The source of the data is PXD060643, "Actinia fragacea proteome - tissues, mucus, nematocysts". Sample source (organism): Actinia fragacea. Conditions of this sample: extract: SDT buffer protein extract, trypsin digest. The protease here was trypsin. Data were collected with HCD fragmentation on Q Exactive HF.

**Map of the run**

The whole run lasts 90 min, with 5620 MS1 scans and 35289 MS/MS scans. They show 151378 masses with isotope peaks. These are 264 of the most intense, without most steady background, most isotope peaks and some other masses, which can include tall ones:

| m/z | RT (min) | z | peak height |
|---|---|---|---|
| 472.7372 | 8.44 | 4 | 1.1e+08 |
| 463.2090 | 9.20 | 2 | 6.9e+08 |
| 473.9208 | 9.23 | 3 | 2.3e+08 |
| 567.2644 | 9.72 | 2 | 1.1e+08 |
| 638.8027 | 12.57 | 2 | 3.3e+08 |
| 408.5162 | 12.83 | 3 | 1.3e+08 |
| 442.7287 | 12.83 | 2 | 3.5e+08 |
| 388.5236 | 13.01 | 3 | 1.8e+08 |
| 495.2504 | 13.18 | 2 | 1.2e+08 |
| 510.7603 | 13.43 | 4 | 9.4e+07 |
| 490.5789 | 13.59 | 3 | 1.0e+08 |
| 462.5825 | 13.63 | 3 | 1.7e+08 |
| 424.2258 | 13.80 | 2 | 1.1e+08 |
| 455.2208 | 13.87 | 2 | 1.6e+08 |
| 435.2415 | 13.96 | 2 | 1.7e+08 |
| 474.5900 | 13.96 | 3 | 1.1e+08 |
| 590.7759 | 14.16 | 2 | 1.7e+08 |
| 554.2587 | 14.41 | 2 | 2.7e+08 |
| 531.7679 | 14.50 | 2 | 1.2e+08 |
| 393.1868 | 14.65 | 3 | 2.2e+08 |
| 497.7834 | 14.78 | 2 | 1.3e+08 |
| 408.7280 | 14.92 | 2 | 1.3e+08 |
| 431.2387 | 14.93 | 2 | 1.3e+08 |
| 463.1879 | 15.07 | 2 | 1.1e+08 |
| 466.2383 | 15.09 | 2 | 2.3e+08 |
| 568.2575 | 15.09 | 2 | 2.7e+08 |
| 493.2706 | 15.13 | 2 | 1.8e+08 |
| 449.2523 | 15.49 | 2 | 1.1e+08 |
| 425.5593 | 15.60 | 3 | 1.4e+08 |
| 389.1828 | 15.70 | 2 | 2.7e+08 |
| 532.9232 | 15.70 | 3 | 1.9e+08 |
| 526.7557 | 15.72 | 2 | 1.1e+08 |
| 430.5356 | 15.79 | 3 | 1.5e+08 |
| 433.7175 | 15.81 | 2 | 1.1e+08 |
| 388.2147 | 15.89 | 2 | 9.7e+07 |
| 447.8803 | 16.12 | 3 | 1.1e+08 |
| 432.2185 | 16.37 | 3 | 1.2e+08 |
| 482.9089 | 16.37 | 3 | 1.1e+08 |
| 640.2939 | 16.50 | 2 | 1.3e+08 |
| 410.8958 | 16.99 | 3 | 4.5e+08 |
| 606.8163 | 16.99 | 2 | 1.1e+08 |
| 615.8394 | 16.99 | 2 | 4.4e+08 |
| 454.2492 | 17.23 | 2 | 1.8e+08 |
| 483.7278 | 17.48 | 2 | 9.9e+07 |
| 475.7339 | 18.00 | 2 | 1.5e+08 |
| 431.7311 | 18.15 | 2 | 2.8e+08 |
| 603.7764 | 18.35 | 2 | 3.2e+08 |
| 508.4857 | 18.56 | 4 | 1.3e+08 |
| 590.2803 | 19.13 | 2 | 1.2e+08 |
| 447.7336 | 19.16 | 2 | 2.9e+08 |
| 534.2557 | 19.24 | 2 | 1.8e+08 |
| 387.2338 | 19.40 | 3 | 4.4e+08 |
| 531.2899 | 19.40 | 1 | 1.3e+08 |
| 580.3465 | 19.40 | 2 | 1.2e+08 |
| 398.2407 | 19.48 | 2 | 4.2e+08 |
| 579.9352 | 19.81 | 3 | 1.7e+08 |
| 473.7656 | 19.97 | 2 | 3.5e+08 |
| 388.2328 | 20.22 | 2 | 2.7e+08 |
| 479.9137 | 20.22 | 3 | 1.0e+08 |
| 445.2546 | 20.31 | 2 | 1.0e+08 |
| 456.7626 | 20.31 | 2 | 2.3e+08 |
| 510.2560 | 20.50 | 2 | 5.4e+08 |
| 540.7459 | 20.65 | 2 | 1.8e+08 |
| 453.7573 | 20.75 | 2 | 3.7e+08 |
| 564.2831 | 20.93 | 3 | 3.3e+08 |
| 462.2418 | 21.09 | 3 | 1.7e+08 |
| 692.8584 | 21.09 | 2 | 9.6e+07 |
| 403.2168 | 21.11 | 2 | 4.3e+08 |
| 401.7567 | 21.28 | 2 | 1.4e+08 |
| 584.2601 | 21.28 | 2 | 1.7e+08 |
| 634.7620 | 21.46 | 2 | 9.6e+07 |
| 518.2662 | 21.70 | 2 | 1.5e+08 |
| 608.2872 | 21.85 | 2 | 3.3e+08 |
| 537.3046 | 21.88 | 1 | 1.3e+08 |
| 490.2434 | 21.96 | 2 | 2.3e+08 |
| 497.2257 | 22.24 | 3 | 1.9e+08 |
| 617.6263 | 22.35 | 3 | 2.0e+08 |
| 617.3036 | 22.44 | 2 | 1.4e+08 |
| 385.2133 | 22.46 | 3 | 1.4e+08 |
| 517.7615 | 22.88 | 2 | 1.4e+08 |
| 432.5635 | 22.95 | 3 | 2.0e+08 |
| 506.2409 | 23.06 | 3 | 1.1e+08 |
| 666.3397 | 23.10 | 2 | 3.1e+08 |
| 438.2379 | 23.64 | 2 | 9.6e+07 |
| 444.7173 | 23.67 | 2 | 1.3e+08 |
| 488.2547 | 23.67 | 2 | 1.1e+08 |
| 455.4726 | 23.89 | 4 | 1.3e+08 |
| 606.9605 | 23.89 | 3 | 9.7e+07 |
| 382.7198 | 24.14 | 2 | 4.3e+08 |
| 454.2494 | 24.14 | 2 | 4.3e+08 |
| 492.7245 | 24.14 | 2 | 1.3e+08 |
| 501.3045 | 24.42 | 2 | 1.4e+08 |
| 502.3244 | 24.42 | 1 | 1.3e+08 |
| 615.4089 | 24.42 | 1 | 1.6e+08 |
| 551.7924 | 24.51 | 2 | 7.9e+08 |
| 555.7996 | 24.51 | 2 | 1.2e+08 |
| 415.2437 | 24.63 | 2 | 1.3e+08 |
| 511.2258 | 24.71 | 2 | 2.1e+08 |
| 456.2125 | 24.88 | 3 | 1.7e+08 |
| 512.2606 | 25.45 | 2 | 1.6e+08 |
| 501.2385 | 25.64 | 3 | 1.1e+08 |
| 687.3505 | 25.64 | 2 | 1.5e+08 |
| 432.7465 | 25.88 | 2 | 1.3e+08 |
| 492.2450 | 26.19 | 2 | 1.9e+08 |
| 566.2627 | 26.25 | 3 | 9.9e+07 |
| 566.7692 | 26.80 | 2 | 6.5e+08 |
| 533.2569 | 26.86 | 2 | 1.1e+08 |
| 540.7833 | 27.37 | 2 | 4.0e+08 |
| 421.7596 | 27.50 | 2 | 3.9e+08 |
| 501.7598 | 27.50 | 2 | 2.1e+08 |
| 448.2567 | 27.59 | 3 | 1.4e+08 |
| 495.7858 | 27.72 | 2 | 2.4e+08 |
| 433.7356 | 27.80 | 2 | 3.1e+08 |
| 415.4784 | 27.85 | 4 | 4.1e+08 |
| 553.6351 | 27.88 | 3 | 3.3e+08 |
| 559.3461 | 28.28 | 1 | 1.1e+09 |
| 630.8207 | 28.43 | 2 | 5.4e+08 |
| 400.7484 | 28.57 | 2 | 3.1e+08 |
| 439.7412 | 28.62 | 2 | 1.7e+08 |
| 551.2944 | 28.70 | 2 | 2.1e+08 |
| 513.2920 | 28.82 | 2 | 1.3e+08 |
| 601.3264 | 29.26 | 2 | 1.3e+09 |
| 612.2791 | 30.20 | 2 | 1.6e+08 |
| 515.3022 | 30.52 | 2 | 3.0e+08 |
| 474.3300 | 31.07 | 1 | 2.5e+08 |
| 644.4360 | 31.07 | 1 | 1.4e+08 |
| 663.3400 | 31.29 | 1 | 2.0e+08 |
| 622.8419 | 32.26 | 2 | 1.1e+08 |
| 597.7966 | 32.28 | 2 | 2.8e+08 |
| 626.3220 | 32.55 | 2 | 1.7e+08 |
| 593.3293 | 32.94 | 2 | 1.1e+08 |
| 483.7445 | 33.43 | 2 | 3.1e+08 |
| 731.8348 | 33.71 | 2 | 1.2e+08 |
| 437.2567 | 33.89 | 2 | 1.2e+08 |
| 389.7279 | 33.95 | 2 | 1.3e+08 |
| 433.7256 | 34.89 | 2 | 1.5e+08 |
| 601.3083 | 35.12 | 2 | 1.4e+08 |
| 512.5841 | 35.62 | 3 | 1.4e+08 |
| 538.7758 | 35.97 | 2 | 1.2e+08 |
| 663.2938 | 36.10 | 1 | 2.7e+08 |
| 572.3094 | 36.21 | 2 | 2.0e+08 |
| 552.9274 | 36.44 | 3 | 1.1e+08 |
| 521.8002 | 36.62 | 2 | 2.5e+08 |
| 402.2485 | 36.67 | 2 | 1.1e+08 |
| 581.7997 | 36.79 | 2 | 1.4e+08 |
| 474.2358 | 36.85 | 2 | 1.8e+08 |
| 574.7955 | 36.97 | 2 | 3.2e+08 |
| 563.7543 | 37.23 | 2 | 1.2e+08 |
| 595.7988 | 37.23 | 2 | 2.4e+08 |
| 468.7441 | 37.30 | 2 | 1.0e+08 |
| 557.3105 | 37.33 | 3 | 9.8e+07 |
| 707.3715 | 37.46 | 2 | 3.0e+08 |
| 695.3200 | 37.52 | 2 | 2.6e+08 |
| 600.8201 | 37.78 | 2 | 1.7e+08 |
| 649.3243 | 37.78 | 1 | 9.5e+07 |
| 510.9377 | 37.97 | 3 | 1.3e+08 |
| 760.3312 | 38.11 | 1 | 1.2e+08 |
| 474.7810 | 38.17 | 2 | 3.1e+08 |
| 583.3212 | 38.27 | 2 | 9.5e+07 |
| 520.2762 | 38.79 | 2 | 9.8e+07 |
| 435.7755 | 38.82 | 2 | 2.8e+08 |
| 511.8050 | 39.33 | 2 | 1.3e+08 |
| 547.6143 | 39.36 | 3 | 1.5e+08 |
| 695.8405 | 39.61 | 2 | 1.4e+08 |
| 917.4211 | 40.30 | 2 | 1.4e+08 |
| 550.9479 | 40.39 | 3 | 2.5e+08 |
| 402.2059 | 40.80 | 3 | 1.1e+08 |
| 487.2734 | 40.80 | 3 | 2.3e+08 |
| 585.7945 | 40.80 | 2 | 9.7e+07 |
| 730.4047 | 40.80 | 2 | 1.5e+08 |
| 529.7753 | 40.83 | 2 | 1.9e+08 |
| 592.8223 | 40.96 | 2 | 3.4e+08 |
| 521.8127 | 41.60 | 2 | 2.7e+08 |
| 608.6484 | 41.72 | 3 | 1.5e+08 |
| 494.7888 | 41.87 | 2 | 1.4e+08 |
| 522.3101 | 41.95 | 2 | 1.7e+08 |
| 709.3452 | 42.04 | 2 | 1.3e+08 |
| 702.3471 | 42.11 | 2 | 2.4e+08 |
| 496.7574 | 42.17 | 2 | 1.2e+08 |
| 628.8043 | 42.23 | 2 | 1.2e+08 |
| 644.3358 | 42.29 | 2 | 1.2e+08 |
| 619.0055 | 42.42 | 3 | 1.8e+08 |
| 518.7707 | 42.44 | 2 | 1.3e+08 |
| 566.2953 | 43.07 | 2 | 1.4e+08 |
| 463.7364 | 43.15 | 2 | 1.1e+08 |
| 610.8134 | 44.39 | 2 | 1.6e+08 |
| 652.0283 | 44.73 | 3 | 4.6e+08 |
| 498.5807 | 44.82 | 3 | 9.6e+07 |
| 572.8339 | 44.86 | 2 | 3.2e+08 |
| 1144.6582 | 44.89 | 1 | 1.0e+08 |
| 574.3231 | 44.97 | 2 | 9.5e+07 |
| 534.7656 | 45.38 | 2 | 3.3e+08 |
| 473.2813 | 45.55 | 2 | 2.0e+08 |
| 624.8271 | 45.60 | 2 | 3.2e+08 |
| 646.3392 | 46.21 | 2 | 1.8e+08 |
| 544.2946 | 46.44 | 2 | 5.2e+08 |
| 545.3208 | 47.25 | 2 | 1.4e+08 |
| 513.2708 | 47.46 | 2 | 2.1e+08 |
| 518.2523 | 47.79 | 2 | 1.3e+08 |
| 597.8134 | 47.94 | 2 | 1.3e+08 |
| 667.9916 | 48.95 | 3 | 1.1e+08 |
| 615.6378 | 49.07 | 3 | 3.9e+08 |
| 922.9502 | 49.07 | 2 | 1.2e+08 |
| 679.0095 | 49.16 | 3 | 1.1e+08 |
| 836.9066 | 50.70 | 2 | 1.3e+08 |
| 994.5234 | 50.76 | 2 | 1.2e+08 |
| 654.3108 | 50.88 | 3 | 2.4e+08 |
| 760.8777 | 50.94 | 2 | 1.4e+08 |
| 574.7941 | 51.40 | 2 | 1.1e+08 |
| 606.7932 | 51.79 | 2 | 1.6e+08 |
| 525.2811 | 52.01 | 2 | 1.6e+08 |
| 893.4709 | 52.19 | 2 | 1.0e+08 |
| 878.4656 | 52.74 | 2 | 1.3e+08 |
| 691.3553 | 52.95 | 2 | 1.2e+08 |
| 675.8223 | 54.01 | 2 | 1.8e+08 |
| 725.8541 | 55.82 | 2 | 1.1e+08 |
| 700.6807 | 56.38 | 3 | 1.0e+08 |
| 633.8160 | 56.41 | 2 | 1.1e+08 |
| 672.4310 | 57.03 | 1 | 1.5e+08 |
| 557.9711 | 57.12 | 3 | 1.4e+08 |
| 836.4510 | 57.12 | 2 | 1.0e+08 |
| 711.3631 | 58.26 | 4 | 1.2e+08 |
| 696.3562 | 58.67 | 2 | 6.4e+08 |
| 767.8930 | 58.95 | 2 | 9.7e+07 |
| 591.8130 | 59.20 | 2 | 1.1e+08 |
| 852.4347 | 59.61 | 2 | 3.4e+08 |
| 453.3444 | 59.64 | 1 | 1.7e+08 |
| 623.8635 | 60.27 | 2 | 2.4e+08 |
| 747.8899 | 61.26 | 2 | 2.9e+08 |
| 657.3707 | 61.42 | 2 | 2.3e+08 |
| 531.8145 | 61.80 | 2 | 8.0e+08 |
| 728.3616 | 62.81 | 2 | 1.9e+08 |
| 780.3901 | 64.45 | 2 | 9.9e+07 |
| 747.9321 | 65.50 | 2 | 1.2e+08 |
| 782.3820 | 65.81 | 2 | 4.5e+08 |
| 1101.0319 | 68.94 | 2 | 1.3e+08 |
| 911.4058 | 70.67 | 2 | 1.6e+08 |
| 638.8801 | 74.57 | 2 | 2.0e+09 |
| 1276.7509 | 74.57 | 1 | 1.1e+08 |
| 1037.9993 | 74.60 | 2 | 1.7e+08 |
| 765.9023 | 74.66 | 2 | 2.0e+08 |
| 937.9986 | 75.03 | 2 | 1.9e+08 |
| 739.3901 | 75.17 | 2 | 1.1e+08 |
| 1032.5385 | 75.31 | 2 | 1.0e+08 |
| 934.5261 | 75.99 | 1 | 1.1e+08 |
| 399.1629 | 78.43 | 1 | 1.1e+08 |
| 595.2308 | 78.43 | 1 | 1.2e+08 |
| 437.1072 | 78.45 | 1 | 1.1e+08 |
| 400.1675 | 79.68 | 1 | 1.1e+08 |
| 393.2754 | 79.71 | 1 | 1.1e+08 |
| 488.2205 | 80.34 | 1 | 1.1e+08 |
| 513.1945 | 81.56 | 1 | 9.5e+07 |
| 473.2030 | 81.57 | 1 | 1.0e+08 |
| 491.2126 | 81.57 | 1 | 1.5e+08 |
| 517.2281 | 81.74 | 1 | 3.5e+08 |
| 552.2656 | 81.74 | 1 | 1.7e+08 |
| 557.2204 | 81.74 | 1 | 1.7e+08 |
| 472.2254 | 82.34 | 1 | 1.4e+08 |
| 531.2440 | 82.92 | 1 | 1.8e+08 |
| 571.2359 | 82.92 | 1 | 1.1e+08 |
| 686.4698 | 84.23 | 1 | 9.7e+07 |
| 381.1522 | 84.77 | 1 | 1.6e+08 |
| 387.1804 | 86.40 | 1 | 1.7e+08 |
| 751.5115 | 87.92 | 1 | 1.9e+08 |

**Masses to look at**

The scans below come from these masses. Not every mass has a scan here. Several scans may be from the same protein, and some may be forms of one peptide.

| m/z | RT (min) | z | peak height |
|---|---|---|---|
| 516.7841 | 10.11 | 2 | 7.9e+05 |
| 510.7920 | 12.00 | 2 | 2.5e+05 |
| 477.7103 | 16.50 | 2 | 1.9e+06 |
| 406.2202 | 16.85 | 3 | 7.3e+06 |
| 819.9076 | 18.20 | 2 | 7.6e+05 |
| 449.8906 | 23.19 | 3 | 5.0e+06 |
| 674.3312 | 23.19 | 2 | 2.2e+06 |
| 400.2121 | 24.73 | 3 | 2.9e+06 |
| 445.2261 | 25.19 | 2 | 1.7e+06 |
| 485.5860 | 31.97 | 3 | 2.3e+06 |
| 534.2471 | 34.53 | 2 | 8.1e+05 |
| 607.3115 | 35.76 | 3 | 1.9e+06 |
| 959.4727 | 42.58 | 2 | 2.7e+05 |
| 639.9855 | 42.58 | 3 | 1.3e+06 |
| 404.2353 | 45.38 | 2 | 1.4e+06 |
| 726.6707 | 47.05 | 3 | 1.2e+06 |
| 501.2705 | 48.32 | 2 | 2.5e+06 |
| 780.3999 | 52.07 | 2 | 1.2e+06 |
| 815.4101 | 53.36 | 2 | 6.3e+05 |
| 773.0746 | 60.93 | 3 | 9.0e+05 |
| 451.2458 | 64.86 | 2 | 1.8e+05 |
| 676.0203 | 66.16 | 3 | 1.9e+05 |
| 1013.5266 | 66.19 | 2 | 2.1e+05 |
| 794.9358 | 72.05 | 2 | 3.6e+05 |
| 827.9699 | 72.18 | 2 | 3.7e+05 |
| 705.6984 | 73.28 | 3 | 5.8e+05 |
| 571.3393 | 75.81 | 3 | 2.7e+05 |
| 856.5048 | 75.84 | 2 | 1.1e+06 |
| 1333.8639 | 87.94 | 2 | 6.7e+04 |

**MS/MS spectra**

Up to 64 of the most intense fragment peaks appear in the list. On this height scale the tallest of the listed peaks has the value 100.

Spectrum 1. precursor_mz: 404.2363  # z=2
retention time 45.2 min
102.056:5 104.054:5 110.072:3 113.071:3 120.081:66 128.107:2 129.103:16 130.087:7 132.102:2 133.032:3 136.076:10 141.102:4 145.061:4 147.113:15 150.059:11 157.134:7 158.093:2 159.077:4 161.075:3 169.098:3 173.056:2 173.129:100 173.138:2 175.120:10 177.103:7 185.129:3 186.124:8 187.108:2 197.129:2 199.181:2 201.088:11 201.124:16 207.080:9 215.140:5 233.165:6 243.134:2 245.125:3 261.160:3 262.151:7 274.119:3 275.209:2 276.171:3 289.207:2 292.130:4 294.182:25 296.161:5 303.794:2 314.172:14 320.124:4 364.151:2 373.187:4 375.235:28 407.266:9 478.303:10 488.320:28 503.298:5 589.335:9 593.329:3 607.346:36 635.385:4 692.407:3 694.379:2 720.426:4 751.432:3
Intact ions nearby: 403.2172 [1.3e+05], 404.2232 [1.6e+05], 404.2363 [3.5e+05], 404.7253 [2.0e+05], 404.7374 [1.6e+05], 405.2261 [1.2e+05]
Identified fragments:
  147.113 y(1)
  294.182 y(2)
  407.266 y(3)
  478.303 y(4)
  607.346 y(5)
  694.379 y(6)
  201.124 b(2)
  129.103 y(1)-H2O
  130.087 y(1)-NH3
  276.171 y(2)-H2O
  589.335 y(5)-H2O
  173.129 a(2)
  157.134 internal AI-CO
  185.129 internal AI
  201.088 internal EA
  233.165 internal IF-CO
  261.160 internal IF
  296.161 internal EAI-H2O
  314.172 internal EAI
  102.056 immonium E
  120.081 immonium F
Top candidate: LSEAIFK
Certainty: 98%

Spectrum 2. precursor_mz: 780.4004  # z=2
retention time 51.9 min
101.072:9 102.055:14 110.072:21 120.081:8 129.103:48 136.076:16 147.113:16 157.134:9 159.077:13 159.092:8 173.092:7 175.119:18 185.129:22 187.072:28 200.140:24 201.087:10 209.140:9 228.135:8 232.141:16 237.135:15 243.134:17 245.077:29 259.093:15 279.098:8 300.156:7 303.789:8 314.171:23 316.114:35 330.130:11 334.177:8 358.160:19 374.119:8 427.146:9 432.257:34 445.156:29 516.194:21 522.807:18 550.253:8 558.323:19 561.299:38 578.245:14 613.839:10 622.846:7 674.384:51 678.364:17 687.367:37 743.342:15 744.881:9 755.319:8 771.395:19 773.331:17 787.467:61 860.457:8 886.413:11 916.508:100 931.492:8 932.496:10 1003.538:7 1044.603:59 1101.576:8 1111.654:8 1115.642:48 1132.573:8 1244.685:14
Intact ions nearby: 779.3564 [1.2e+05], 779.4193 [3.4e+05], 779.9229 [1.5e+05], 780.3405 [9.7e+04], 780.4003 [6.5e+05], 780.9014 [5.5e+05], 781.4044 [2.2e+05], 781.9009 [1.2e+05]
Identified fragments: no ion series assigned
Top candidate: no reliable match

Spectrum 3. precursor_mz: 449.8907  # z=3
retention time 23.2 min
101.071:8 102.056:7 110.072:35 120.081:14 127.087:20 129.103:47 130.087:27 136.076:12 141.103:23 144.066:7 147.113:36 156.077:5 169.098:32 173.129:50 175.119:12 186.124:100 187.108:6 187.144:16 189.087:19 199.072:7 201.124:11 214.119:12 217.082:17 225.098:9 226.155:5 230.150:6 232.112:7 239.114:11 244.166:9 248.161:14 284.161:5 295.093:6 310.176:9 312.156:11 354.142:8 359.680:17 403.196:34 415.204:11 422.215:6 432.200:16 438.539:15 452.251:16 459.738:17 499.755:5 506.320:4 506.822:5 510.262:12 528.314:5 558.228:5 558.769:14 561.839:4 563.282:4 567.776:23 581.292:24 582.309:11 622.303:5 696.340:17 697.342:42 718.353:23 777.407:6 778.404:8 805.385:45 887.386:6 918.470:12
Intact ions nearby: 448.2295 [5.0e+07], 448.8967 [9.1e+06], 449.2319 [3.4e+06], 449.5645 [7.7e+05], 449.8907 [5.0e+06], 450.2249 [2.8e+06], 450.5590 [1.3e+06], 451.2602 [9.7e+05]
Identified fragments:
  147.113 y(1)
  248.161 y(2)
  452.251 y(4)
  581.292 y(5)
  718.353 y(6)
  359.680 y(6) 2+
  805.385 y(7)
  403.196 y(7) 2+
  918.470 y(8)
  459.738 y(8) 2+
  510.262 y(9) 2+
  567.776 y(10) 2+
  214.119 b(2)
  129.103 y(1)-H2O
  130.087 y(1)-NH3
  230.150 y(2)-H2O
  563.282 y(5)-H2O
  558.769 y(10)-H2O 2+
  186.124 a(2)
  173.129 internal LS-CO
  189.087 internal DT-CO
  199.072 internal DT-H2O
  201.124 internal LS
  217.082 internal DT
  225.098 internal SH
  354.142 internal SHE
  102.056 immonium E
  110.072 immonium H
  120.081 immonium F
Top candidate: NVDTLSHEGFTK
Certainty: 99%

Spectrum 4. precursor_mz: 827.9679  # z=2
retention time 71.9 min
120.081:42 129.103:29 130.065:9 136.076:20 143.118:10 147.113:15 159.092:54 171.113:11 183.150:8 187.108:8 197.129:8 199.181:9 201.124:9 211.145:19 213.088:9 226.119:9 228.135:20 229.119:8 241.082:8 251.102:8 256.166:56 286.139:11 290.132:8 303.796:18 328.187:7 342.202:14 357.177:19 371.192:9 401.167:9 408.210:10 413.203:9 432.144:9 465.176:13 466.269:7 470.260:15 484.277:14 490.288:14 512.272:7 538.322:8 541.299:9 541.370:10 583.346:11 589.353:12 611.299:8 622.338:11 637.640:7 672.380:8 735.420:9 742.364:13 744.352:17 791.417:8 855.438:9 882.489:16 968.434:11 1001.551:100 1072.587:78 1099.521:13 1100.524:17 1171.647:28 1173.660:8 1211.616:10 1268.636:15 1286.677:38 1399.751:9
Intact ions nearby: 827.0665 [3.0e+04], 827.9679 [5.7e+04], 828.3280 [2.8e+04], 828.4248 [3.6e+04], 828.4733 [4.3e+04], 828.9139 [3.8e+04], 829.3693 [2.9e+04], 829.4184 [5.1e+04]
Identified fragments:
  147.113 y(1)
  490.288 y(4)
  589.353 y(5)
  791.417 y(7)
  1001.551 y(9)
  1072.587 y(10)
  1171.647 y(11)
  1286.677 y(12)
  1399.751 y(13)
  256.166 b(3)
  484.277 b(5)
  583.346 b(6)
  129.103 y(1)-H2O
  466.269 b(5)-H2O
  286.139 internal DVA
  328.187 internal LDV
  342.202 internal LLD
  413.203 internal PLSD
  512.272 internal PLSDV
Top candidate: AALLDVAPLSDVTEIK
Certainty: 99%

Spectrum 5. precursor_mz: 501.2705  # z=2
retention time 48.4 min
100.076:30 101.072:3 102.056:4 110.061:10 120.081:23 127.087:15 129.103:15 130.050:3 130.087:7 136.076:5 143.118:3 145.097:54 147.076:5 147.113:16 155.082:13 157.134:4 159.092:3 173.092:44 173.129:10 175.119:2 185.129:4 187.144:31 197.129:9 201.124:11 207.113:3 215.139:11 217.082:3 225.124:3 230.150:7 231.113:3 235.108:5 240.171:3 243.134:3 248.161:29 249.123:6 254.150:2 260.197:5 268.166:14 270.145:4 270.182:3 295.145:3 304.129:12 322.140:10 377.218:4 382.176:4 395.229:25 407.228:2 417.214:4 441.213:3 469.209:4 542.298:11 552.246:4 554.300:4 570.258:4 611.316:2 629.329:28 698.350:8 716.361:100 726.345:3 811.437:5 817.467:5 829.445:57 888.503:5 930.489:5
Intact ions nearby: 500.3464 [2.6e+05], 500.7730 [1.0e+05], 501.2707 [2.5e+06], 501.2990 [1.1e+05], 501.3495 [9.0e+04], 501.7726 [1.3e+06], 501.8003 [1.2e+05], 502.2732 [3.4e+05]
Identified fragments:
  147.113 y(1)
  248.161 y(2)
  395.229 y(3)
  542.298 y(4)
  629.329 y(5)
  716.361 y(6)
  829.445 y(7)
  930.489 y(8)
  173.092 b(2)
  129.103 y(1)-H2O
  130.087 y(1)-NH3
  230.150 y(2)-H2O
  377.218 y(3)-H2O
  611.316 y(5)-H2O
  698.350 y(6)-H2O
  811.437 y(7)-H2O
  155.082 b(2)-H2O
  268.166 b(3)-H2O
  145.097 a(2)
  173.129 internal LS-CO
  187.144 internal TL-CO
  197.129 internal TL-H2O
  201.124 internal LS
  207.113 internal SF-CO
  215.139 internal TL
  231.113 internal FT-H2O
  235.108 internal SF
  249.123 internal FT
  295.145 internal FF
  304.129 internal SSF-H2O
  322.140 internal SSF
  382.176 internal SFF
  469.209 internal SSFF
  120.081 immonium F
Top candidate: ATLSSFFTK
Certainty: 99%

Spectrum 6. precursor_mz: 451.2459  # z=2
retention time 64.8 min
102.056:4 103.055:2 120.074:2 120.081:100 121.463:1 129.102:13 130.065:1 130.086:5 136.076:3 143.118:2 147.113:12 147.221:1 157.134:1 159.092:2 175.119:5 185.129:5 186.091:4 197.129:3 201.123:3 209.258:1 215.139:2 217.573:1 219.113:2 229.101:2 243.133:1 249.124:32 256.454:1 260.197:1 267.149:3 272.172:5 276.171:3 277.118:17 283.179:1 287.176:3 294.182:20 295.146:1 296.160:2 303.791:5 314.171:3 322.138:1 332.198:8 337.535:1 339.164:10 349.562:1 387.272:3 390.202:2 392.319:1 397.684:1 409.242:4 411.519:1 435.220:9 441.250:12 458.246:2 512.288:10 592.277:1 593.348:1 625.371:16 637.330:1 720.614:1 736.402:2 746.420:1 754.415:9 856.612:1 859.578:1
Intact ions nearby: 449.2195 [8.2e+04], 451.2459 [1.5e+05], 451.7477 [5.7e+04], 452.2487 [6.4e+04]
Identified fragments:
  147.113 y(1)
  294.182 y(2)
  441.250 y(3)
  512.288 y(4)
  625.371 y(5)
  754.415 y(6)
  277.118 b(2)
  390.202 b(3)
  129.102 y(1)-H2O
  130.086 y(1)-NH3
  276.171 y(2)-H2O
  736.402 y(6)-H2O
  249.124 a(2)
  157.134 internal LA-CO
  185.129 internal LA
  215.139 internal EL-CO
  219.113 internal AF
  243.133 internal EL
  267.149 internal FF-CO
  295.146 internal FF
  296.160 internal ELA-H2O
  314.171 internal ELA
  332.198 internal LAF
  102.056 immonium E
  120.081 immonium F
Top candidate: FELAFFK
Certainty: 99%

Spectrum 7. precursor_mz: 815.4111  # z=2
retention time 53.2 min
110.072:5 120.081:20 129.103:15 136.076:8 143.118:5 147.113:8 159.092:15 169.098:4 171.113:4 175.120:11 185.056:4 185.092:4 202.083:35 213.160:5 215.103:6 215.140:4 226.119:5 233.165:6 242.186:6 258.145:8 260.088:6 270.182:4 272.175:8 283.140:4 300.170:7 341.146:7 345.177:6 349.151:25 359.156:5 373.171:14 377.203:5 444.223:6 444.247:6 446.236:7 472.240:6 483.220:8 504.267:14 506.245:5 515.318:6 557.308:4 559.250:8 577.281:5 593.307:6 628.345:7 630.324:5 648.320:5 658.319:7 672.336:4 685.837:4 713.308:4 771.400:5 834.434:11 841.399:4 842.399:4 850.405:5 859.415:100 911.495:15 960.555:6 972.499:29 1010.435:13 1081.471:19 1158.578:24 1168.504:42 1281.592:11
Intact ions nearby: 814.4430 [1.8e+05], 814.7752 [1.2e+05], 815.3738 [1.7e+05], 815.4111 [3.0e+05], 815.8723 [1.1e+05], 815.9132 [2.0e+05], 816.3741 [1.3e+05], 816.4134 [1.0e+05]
Identified fragments:
  147.113 y(1)
  377.203 y(3)
  506.245 y(4)
  577.281 y(5)
  648.320 y(6)
  859.415 y(8)
  972.499 y(9)
  1158.578 y(10)
  215.103 b(2)
  359.156 b(4)
  472.240 b(5)
  658.319 b(6)
  771.400 b(7)
  129.103 y(1)-H2O
  258.145 y(2)-H2O
  373.171 y(7)-NH3 2+
  841.399 y(8)-H2O
  341.146 b(4)-H2O
  444.247 a(5)
  630.324 a(6)
  260.088 internal DSG
  283.140 internal PNA
  444.223 internal SGLW
  483.220 internal PNAAE
  159.092 immonium W
Top candidate: VDSGLWIPNAAETEK
Certainty: 99%

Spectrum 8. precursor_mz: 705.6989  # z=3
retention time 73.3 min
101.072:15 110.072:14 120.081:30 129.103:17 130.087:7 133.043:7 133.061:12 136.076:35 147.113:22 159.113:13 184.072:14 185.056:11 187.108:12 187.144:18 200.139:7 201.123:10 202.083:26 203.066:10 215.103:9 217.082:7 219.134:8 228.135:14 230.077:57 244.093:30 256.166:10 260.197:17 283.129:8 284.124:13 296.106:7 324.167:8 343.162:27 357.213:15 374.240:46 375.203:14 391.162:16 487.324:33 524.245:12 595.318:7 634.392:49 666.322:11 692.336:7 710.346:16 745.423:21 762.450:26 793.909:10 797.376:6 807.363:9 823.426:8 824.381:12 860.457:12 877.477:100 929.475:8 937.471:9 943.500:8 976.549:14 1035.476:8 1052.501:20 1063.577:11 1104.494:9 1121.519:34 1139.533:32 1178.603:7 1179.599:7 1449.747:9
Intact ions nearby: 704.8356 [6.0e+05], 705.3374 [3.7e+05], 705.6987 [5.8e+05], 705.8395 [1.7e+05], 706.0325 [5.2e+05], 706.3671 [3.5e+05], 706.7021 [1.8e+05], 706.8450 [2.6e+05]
Identified fragments:
  147.113 y(1)
  260.197 y(2)
  374.240 y(3)
  487.324 y(4)
  634.392 y(5)
  762.450 y(6)
  877.477 y(7)
  976.549 y(8)
  1063.577 y(9)
  1178.603 y(10)
  1449.747 y(13)
  793.909 y(14) 2+
  943.500 y(17) 2+
  230.077 b(2)
  343.162 b(3)
  666.322 b(6)
  824.381 b(8)
  937.471 b(9)
  1052.501 b(10)
  1139.533 b(11)
  129.103 y(1)-H2O
  130.087 y(1)-NH3
  357.213 y(3)-NH3
  745.423 y(6)-NH3
  860.457 y(7)-NH3
  807.363 b(8)-NH3
  1035.476 b(10)-NH3
  1121.519 b(11)-H2O
  202.083 a(2)
  159.113 internal SV-CO
  185.056 internal DS-H2O
  187.108 internal SV
  200.139 internal LN-CO
  201.123 internal LS
  203.066 internal DS
  215.103 internal VD
  228.135 internal LN
  244.093 internal DQ
  324.167 internal SVH
  375.203 internal FLN
  391.162 internal DQF
  101.072 immonium Q
  110.072 immonium H
  120.081 immonium F
  1179.599 y(10) 13C
Top candidate: NDLSVHGTLDSVDQFLNLK
Certainty: 99%

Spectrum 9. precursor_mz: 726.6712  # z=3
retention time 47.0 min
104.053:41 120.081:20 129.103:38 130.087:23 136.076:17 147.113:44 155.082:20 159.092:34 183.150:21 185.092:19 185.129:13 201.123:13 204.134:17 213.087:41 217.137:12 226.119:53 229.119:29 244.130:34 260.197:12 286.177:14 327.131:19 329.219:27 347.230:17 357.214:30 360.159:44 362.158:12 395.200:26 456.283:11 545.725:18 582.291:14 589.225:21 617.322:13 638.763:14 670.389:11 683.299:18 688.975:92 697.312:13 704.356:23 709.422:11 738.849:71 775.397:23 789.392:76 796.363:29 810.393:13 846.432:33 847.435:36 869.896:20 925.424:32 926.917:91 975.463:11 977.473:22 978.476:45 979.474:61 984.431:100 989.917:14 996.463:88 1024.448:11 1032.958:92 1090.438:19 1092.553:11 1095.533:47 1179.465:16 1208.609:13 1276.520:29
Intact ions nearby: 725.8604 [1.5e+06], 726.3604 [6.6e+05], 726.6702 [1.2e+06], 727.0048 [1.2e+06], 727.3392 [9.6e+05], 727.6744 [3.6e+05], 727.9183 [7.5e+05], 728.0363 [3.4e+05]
Identified fragments: no ion series assigned
Top candidate: none found

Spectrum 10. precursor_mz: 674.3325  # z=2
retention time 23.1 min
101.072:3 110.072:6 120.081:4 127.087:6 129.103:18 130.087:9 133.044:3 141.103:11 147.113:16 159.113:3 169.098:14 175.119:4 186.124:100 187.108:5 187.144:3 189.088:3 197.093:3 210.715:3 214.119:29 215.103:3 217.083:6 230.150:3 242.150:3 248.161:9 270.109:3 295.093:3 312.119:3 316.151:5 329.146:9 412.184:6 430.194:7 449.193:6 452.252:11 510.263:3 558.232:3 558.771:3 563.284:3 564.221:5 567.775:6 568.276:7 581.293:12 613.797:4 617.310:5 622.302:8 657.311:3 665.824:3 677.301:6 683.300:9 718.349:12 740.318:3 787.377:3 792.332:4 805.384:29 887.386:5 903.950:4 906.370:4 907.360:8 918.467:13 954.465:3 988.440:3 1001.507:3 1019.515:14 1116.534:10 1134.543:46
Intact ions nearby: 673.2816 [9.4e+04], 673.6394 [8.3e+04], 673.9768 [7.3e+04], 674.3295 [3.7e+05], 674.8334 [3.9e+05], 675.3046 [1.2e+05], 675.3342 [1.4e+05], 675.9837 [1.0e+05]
Same neutral mass as scan 3, in a different charge state and at about the same time. Shared peaks include scan 3's y(2), y(4), y(5), y(6), y(7), y(8), y(9) 2+ and y(10) 2+.
Identified fragments:
  147.113 y(1)
  248.161 y(2)
  452.252 y(4)
  581.293 y(5)
  718.349 y(6)
  805.384 y(7)
  918.467 y(8)
  1019.515 y(9)
  510.263 y(9) 2+
  1134.543 y(10)
  567.775 y(10) 2+
  617.310 y(11) 2+
  214.119 b(2)
  329.146 b(3)
  430.194 b(4)
  129.103 y(1)-H2O
  130.087 y(1)-NH3
  230.150 y(2)-H2O
  563.284 y(5)-H2O
  787.377 y(7)-H2O
  1001.507 y(9)-H2O
  1116.534 y(10)-H2O
  558.771 y(10)-H2O 2+
  197.093 b(2)-NH3
  312.119 b(3)-NH3
  412.184 b(4)-H2O
  186.124 a(2)
  665.824 parent-NH3 2+
  187.108 internal VD-CO
  189.088 internal DT-CO
  215.103 internal VD
  217.083 internal DT
  316.151 internal VDT
  110.072 immonium H
  120.081 immonium F
  568.276 y(10) 2+ 13C
Top candidate: NVDTLSHEGFTK
Certainty: 99%

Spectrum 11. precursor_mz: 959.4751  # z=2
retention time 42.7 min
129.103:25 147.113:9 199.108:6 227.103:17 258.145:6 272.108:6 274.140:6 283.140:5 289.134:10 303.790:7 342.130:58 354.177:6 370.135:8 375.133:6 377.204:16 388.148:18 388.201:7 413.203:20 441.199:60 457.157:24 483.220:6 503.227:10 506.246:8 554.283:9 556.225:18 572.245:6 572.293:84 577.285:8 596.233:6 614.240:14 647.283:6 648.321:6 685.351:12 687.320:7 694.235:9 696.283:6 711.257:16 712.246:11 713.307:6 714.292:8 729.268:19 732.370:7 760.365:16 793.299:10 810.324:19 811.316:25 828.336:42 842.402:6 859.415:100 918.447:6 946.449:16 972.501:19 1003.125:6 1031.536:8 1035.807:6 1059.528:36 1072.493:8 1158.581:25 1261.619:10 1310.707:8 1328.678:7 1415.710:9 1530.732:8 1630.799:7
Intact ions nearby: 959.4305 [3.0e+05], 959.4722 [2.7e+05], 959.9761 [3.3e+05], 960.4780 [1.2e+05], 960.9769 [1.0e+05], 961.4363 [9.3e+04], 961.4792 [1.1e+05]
Compared with scan 7, this peptide measures about 288.13 Da heavier. Shared peaks include that scan's y(1), y(3), y(4), y(5), y(6), y(8), y(9) and y(10). Moved by the same mass: scan 7's b(2) to 503.227 (b(4) here), b(4) to 647.283 (b(6) here), b(5) to 760.365 (b(7) here), b(6) to 946.449 (b(8) here), b(7) to 1059.528 (b(9) here).
Identified fragments:
  147.113 y(1)
  377.204 y(3)
  506.246 y(4)
  577.285 y(5)
  648.321 y(6)
  859.415 y(8)
  972.501 y(9)
  1158.581 y(10)
  1328.678 y(12)
  1415.710 y(13)
  1530.732 y(14)
  289.134 b(2)
  388.201 b(3)
  503.227 b(4)
  647.283 b(6)
  760.365 b(7)
  946.449 b(8)
  1059.528 b(9)
  129.103 y(1)-H2O
  258.145 y(2)-H2O
  272.108 b(2)-NH3
  572.245 b(5)-H2O
  732.370 a(7)
  918.447 a(8)
  1031.536 a(9)
  283.140 internal PNA
  354.177 internal PNAA
  375.133 internal C[Carbamidomethyl]VD
  483.220 internal PNAAE
Top candidate: KC[Carbamidomethyl]VDSGLWIPNAAETEK
Certainty: 99%

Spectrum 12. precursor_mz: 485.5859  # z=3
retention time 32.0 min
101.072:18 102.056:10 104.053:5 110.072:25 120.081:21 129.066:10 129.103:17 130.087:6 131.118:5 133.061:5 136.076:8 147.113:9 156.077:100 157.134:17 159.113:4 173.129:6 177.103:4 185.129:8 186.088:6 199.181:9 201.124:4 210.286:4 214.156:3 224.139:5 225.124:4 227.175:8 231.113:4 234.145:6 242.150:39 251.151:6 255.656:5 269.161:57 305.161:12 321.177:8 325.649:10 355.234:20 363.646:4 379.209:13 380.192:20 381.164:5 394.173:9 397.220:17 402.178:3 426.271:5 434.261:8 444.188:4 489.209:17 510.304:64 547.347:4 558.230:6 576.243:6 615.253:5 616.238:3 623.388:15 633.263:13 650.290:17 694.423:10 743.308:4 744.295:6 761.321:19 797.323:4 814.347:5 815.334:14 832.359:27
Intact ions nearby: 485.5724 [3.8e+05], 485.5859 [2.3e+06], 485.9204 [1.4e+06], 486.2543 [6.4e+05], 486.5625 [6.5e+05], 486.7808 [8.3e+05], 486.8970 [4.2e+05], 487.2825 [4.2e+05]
Identified fragments: no ion series assigned
Top candidate: unidentified

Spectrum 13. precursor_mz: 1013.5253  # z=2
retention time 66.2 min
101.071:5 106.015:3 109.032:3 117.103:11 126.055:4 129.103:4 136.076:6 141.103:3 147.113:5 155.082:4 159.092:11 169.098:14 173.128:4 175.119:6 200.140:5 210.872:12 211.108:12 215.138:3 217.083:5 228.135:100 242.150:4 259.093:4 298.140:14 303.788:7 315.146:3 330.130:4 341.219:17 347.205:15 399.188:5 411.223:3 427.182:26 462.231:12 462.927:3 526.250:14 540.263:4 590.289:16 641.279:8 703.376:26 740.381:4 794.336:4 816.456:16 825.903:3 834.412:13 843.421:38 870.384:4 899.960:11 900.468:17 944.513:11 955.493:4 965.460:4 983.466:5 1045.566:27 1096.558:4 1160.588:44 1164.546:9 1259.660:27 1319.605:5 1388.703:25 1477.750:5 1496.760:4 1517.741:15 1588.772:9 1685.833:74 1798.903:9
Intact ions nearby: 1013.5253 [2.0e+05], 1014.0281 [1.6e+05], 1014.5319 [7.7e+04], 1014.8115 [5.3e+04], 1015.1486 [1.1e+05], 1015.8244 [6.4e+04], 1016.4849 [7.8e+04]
Identified fragments:
  175.119 y(1)
  347.205 y(3)
  462.231 y(4)
  590.289 y(5)
  703.376 y(6)
  816.456 y(7)
  944.513 y(8)
  1045.566 y(9)
  1160.588 y(10)
  1259.660 y(11)
  1388.703 y(12)
  1517.741 y(13)
  1588.772 y(14)
  1685.833 y(15)
  843.421 y(15) 2+
  1798.903 y(16)
  899.960 y(16) 2+
  228.135 b(2)
  341.219 b(3)
  834.412 y(15)-H2O 2+
  211.108 b(2)-NH3
  200.140 a(2)
  141.103 internal PA-CO
  169.098 internal PA
  217.083 internal DT
  242.150 internal QL
  259.093 internal EE
  298.140 internal PAE
  330.130 internal AEE
  411.223 internal LPAE
  427.182 internal PAEE
  526.250 internal PAEEV
  641.279 internal PAEEVD
  101.071 immonium Q
  900.468 y(16) 2+ 13C
Top candidate: VQLPAEEVDTQLLQDATR
Certainty: 99%

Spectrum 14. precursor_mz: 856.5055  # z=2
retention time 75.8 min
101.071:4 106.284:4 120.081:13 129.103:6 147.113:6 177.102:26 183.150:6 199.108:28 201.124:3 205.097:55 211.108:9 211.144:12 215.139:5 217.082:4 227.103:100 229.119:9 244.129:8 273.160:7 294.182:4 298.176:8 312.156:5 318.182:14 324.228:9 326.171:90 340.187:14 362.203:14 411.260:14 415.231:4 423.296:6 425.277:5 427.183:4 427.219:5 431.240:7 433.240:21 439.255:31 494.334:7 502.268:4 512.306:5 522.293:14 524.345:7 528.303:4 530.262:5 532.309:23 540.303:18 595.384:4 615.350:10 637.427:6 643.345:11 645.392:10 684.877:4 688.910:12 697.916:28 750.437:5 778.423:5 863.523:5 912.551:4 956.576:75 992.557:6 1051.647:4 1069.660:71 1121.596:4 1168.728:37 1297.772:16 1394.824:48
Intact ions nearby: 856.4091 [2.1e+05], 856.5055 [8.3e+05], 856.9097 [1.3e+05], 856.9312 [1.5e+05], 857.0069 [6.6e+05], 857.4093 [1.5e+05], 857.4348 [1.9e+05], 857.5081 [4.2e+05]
Identified fragments:
  147.113 y(1)
  362.203 y(3)
  433.240 y(4)
  532.309 y(5)
  645.392 y(6)
  956.576 y(9)
  1069.660 y(10)
  1168.728 y(11)
  1297.772 y(12)
  1394.824 y(13)
  697.916 y(13) 2+
  205.097 b(2)
  318.182 b(3)
  415.231 b(4)
  643.345 b(6)
  129.103 y(1)-H2O
  1051.647 y(10)-H2O
  688.910 y(13)-H2O 2+
  177.102 a(2)
  615.350 a(6)
  183.150 internal LP-CO
  199.108 internal TP
  201.124 internal EV-CO
  211.108 internal EV-H2O
  211.144 internal LP
  215.139 internal LT
  227.103 internal PE
  229.119 internal EV
  324.228 internal PLI
  326.171 internal PEV
  340.187 internal LPE
  411.260 internal VLTP
  423.296 internal PLIV
  425.277 internal LTPL
  439.255 internal LPEV
  494.334 internal PLIVA
  540.303 internal PEVLT
  101.071 immonium Q
  120.081 immonium F
Top candidate: GFLPEVLTPLIVASQK
Certainty: 99%

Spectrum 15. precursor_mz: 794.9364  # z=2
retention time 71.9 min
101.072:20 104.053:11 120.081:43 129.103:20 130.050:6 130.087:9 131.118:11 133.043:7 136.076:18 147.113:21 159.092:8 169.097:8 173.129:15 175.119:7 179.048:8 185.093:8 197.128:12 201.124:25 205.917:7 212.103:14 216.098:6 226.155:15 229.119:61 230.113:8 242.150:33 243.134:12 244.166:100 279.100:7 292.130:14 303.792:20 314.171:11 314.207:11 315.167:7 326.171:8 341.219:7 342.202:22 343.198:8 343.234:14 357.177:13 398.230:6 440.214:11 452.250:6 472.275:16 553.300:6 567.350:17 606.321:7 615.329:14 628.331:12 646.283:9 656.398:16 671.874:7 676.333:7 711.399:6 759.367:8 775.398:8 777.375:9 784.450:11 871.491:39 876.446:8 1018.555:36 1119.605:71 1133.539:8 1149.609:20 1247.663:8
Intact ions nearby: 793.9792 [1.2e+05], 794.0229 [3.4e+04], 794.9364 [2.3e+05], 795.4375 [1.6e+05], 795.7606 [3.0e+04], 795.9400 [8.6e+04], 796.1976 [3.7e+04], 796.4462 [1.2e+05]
Identified fragments:
  147.113 y(1)
  244.166 y(2)
  343.234 y(3)
  472.275 y(4)
  656.398 y(6)
  784.450 y(7)
  871.491 y(8)
  1018.555 y(9)
  1119.605 y(10)
  1247.663 y(11)
  229.119 b(2)
  342.202 b(3)
  129.103 y(1)-H2O
  130.087 y(1)-NH3
  226.155 y(2)-H2O
  567.350 y(5)-H2O
  615.329 y(11)-H2O 2+
  671.874 y(12)-H2O 2+
  452.250 b(4)-H2O
  553.300 b(5)-H2O
  201.124 a(2)
  314.207 a(3)
  197.128 internal VP
  212.103 internal QT-H2O
  216.098 internal SQ
  230.113 internal QT
  242.150 internal LQ
  243.134 internal LE
  314.171 internal ALE
  326.171 internal EVP
  343.198 internal LQT
  357.177 internal DLQ
  101.072 immonium Q
  120.081 immonium F
Top candidate: IDLQTFSQALEVPK
Certainty: 99%

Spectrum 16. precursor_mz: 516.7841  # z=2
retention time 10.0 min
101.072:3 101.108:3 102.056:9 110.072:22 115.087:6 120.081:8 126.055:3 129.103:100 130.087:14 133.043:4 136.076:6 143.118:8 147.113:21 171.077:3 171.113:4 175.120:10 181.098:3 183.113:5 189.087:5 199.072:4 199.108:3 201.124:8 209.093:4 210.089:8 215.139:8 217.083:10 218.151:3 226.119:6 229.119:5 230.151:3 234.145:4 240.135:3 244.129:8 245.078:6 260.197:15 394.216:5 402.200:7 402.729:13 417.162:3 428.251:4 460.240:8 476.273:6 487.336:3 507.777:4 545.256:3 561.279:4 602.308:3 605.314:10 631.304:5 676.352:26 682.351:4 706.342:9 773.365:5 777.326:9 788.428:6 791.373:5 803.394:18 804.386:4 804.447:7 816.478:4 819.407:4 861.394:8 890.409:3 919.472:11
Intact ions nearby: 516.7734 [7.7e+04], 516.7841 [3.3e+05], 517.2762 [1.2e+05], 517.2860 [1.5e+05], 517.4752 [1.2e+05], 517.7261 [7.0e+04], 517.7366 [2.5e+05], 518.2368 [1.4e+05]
Identified fragments:
  147.113 y(1)
  260.197 y(2)
  476.273 y(4)
  605.314 y(5)
  676.352 y(6)
  804.447 y(7)
  402.729 y(7) 2+
  919.472 y(8)
  460.240 y(8) 2+
  229.119 b(2)
  428.251 b(4)
  773.365 b(7)
  129.103 y(1)-H2O
  130.087 y(1)-NH3
  394.216 y(7)-NH3 2+
  201.124 a(2)
  507.777 parent-H2O 2+
  417.162 internal AESE
  101.108 immonium K
  102.056 immonium E
Top candidate: LDKAESELK
Certainty: 99%

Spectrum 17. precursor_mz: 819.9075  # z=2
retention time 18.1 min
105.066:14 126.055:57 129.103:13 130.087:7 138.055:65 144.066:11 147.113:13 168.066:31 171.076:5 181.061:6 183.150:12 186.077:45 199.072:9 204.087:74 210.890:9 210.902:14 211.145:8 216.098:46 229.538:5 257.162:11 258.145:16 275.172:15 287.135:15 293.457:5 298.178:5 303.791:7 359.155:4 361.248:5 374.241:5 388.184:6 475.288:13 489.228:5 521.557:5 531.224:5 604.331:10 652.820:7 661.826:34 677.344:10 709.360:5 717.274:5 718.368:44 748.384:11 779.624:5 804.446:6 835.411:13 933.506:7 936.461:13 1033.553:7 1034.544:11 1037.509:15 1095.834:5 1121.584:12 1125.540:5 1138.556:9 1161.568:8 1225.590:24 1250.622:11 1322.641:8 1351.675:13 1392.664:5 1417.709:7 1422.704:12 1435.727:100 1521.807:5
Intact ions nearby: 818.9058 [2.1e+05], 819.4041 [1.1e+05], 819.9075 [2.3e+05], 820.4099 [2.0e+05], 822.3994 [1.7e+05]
Identified fragments:
  147.113 y(1)
  275.172 y(2)
  677.344 y(6)
  748.384 y(7)
  835.411 y(8)
  936.461 y(9)
  1037.509 y(10)
  1138.556 y(11)
  1225.590 y(12)
  1322.641 y(13)
  661.826 y(13) 2+
  211.145 b(2)
  298.178 b(3)
  1161.568 b(12)
  129.103 y(1)-H2O
  130.087 y(1)-NH3
  257.162 y(2)-H2O
  258.145 y(2)-NH3
  652.820 y(13)-H2O 2+
  183.150 a(2)
  138.055 oxonium HexNAc fragment
  144.066 oxonium HexNAc fragment
  168.066 oxonium HexNAc-2H2O
  186.077 oxonium HexNAc-H2O
  204.087 oxonium HexNAc
  718.368 Y0 2+
  1435.727 Y0
Top candidate: LPSTTTSATTAEQK and O-linked sugar of composition HexNAc1 (+203.079 Da), position not fixed by the fragments
Certainty: 90%

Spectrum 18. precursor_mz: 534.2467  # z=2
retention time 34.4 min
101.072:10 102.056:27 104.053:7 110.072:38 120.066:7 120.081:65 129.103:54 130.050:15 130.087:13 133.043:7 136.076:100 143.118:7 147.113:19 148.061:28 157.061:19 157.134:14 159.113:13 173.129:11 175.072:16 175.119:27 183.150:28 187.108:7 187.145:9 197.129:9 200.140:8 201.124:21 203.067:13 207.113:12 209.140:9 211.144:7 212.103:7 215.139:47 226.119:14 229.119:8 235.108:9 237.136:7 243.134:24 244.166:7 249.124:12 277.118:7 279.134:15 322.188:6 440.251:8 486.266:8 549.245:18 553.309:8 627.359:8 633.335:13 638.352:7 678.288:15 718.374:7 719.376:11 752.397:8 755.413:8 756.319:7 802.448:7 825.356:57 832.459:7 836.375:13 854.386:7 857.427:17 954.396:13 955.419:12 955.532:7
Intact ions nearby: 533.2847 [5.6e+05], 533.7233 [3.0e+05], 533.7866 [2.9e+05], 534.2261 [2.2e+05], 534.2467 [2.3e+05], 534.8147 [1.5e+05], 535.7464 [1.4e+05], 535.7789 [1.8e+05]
Identified fragments:
  175.119 y(1)
  549.245 y(4)
  678.288 y(5)
  825.356 y(6)
  954.396 y(7)
  243.134 b(2)
  215.139 a(2)
  102.056 immonium E
  104.053 immonium M
  120.081 immonium F
Top candidate: LEFENMER
Certainty: 90%

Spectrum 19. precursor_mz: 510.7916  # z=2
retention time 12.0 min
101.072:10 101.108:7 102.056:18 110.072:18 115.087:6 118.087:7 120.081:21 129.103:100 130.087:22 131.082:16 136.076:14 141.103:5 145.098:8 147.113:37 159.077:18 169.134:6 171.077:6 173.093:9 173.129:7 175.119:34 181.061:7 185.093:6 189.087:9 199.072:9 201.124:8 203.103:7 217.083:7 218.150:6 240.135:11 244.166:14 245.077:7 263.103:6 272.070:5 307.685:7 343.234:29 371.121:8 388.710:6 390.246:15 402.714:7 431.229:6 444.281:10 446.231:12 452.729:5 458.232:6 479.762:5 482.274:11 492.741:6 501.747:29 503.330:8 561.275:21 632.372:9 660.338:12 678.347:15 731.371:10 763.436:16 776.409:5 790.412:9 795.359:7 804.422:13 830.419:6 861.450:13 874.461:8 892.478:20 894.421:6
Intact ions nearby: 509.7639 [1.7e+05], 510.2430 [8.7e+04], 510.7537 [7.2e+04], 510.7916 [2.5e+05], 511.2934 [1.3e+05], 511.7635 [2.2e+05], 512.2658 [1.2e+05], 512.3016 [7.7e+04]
Identified fragments:
  147.113 y(1)
  343.234 y(3)
  444.281 y(4)
  763.436 y(7)
  892.478 y(8)
  678.347 b(6)
  874.461 b(8)
  129.103 y(1)-H2O
  130.087 y(1)-NH3
  240.135 b(2)-H2O
  660.338 b(6)-H2O
  101.108 a(1)
  102.056 immonium E
  136.076 immonium Y
Top candidate: KEGYVTPVK
Certainty: 99%

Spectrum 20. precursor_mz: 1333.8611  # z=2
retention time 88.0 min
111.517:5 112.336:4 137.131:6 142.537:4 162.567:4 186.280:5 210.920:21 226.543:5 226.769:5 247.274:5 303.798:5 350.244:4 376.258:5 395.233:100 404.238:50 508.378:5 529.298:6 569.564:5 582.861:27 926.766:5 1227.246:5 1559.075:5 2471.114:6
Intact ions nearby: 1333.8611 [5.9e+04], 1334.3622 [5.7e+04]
Identified fragments: no ion series assigned
Top candidate: not identified

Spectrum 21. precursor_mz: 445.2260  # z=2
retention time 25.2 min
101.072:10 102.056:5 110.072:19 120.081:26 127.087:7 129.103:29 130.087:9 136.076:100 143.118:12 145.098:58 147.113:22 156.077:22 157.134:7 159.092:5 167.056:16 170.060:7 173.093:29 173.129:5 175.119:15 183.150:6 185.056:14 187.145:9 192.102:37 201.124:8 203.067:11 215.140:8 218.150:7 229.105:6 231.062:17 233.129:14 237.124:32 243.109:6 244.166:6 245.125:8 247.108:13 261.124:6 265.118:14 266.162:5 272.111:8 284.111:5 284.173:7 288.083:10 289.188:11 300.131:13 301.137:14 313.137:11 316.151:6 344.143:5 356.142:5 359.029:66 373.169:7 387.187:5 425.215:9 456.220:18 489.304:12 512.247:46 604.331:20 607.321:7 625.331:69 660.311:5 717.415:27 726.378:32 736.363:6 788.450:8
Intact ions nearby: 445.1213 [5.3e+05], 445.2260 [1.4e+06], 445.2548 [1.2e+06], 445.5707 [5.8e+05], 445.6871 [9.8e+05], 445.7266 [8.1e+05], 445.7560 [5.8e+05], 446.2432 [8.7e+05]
Identified fragments:
  175.119 y(1)
  425.215 y(3)
  512.247 y(4)
  625.331 y(5)
  726.378 y(6)
  265.118 b(2)
  245.125 y(2)-NH3
  607.321 y(5)-H2O
  247.108 b(2)-H2O
  237.124 a(2)
  136.076 immonium Y
Top candidate: YTLSYSR
Certainty: 99%

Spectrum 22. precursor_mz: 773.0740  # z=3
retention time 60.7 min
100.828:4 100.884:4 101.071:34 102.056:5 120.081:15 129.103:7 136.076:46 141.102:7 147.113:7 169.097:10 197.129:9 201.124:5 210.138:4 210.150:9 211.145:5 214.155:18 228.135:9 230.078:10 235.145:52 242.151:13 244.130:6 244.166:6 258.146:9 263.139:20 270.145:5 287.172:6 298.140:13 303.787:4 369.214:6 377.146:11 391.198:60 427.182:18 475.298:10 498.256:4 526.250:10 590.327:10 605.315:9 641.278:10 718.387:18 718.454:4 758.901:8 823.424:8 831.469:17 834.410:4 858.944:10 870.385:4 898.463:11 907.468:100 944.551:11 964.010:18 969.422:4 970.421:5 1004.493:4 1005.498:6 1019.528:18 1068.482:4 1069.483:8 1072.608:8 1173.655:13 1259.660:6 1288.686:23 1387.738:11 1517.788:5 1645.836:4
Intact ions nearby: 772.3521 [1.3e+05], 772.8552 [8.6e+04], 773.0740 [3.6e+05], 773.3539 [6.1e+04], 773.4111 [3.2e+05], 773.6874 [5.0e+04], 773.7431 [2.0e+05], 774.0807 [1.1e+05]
Identified fragments:
  147.113 y(1)
  475.298 y(4)
  590.327 y(5)
  718.387 y(6)
  831.469 y(7)
  944.551 y(8)
  1072.608 y(9)
  1173.655 y(10)
  1288.686 y(11)
  758.901 y(13) 2+
  1645.836 y(14)
  823.424 y(14) 2+
  858.944 y(15) 2+
  907.468 y(16) 2+
  964.010 y(17) 2+
  263.139 b(2)
  391.198 b(3)
  129.103 y(1)-H2O
  898.463 y(16)-H2O 2+
  1019.528 y(18)-NH3 2+
  235.145 a(2)
  141.102 internal PA-CO
  169.097 internal PA
  211.145 internal LP
  214.155 internal QL-CO
  228.135 internal VQ
  242.151 internal QL
  298.140 internal PAE
  427.182 internal PAEE
  526.250 internal PAEEV
  641.278 internal PAEEVD
  101.071 immonium Q
  102.056 immonium E
  136.076 immonium Y
Top candidate: YVQLPAEEVDTQLLQDATRK
Certainty: 99%

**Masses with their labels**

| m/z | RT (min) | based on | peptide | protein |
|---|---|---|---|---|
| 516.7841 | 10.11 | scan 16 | LDKAESELK | Hsp90 chaperone protein kinase-targeting subunit (A0A6P8HY62) |
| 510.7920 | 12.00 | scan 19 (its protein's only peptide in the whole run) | KEGYVTPVK | Cathepsin L1-like (A0A6P8I1L2) (rests on one peptide) |
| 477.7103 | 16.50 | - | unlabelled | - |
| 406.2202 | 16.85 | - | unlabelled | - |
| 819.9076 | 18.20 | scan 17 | LPSTTTSATTAEQK, carrying O-linked sugar of composition HexNAc1 (+203.079 Da) at an undetermined site | Protein PRRC1-like (A0A6P8HYT2) |
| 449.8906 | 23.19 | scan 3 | NVDTLSHEGFTK | Hsp90 chaperone protein kinase-targeting subunit (A0A6P8HY62) |
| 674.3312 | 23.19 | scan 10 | NVDTLSHEGFTK | Hsp90 chaperone protein kinase-targeting subunit (A0A6P8HY62) |
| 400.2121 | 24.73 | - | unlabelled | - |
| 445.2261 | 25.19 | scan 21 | YTLSYSR | Uncharacterized protein LOC116303695 (A0A6P8IRZ1) |
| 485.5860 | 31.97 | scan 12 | unlabelled | - |
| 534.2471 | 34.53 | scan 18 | LEFENMER | NADH dehydrogenase [ubiquinone] iron-sulfur protein 4, mitochondrial (A0A6P8I6V3) |
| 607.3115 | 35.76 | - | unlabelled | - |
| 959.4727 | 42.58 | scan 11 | KC[Carbamidomethyl]VDSGLWIPNAAETEK | Hsp90 chaperone protein kinase-targeting subunit (A0A6P8HY62) |
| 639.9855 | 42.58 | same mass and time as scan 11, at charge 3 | KC[Carbamidomethyl]VDSGLWIPNAAETEK | Hsp90 chaperone protein kinase-targeting subunit (A0A6P8HY62) |
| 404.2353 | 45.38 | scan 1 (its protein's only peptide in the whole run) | LSEAIFK | Transportin-3 (A0A6P8IGQ5) (rests on one peptide) |
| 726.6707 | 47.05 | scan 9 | unlabelled | - |
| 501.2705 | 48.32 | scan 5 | ATLSSFFTK | Hsp90 chaperone protein kinase-targeting subunit (A0A6P8HY62) |
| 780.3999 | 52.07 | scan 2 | unlabelled | - |
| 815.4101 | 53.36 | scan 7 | VDSGLWIPNAAETEK | Hsp90 chaperone protein kinase-targeting subunit (A0A6P8HY62) |
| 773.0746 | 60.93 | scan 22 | YVQLPAEEVDTQLLQDATRK | U6 snRNA-associated Sm-like protein LSm2 (A0A6P8H6B6) |
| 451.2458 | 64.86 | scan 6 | FELAFFK | Protein PRRC1-like (A0A6P8HYT2) |
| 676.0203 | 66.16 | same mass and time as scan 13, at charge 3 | VQLPAEEVDTQLLQDATR | U6 snRNA-associated Sm-like protein LSm2 (A0A6P8H6B6) |
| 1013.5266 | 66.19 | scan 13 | VQLPAEEVDTQLLQDATR | U6 snRNA-associated Sm-like protein LSm2 (A0A6P8H6B6) |
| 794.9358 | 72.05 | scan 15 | IDLQTFSQALEVPK | Protein PRRC1-like (A0A6P8HYT2) |
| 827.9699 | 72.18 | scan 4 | AALLDVAPLSDVTEIK | Electron transfer flavoprotein subunit alpha (A0A6P8HXJ6) |
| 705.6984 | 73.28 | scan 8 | NDLSVHGTLDSVDQFLNLK | U6 snRNA-associated Sm-like protein LSm2 (A0A6P8H6B6) |
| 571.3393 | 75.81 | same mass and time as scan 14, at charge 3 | GFLPEVLTPLIVASQK | Electron transfer flavoprotein subunit alpha (A0A6P8HXJ6) |
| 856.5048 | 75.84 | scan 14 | GFLPEVLTPLIVASQK | Electron transfer flavoprotein subunit alpha (A0A6P8HXJ6) |
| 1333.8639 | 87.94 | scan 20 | unlabelled | - |

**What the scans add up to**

- Scans 3, 5, 7, 10, 11 and 16: 5 peptides of Hsp90 chaperone protein kinase-targeting subunit (LOC116294142, A0A6P8HY62, Actinia tenebrosa). These scans cover residues 83-91, 110-121, 228-236 and 334-350 of its 375 residues.
- Scans 4 and 14: 2 peptides of Electron transfer flavoprotein subunit alpha (LOC116297087, A0A6P8HXJ6, Actinia tenebrosa). These scans cover residues 94-109 and 132-147 of its 339 residues.
- Scans 6, 15 and 17: 3 peptides of Protein PRRC1-like (LOC116297465, A0A6P8HYT2, Actinia tenebrosa). These scans cover residues 47-60, 211-217 and 288-301 of its 382 residues.
- Scans 8, 13 and 22: 3 peptides of U6 snRNA-associated Sm-like protein LSm2 (LOC116289196, A0A6P8H6B6, Actinia tenebrosa). These scans cover residues 21-39 and 69-88 of its 95 residues.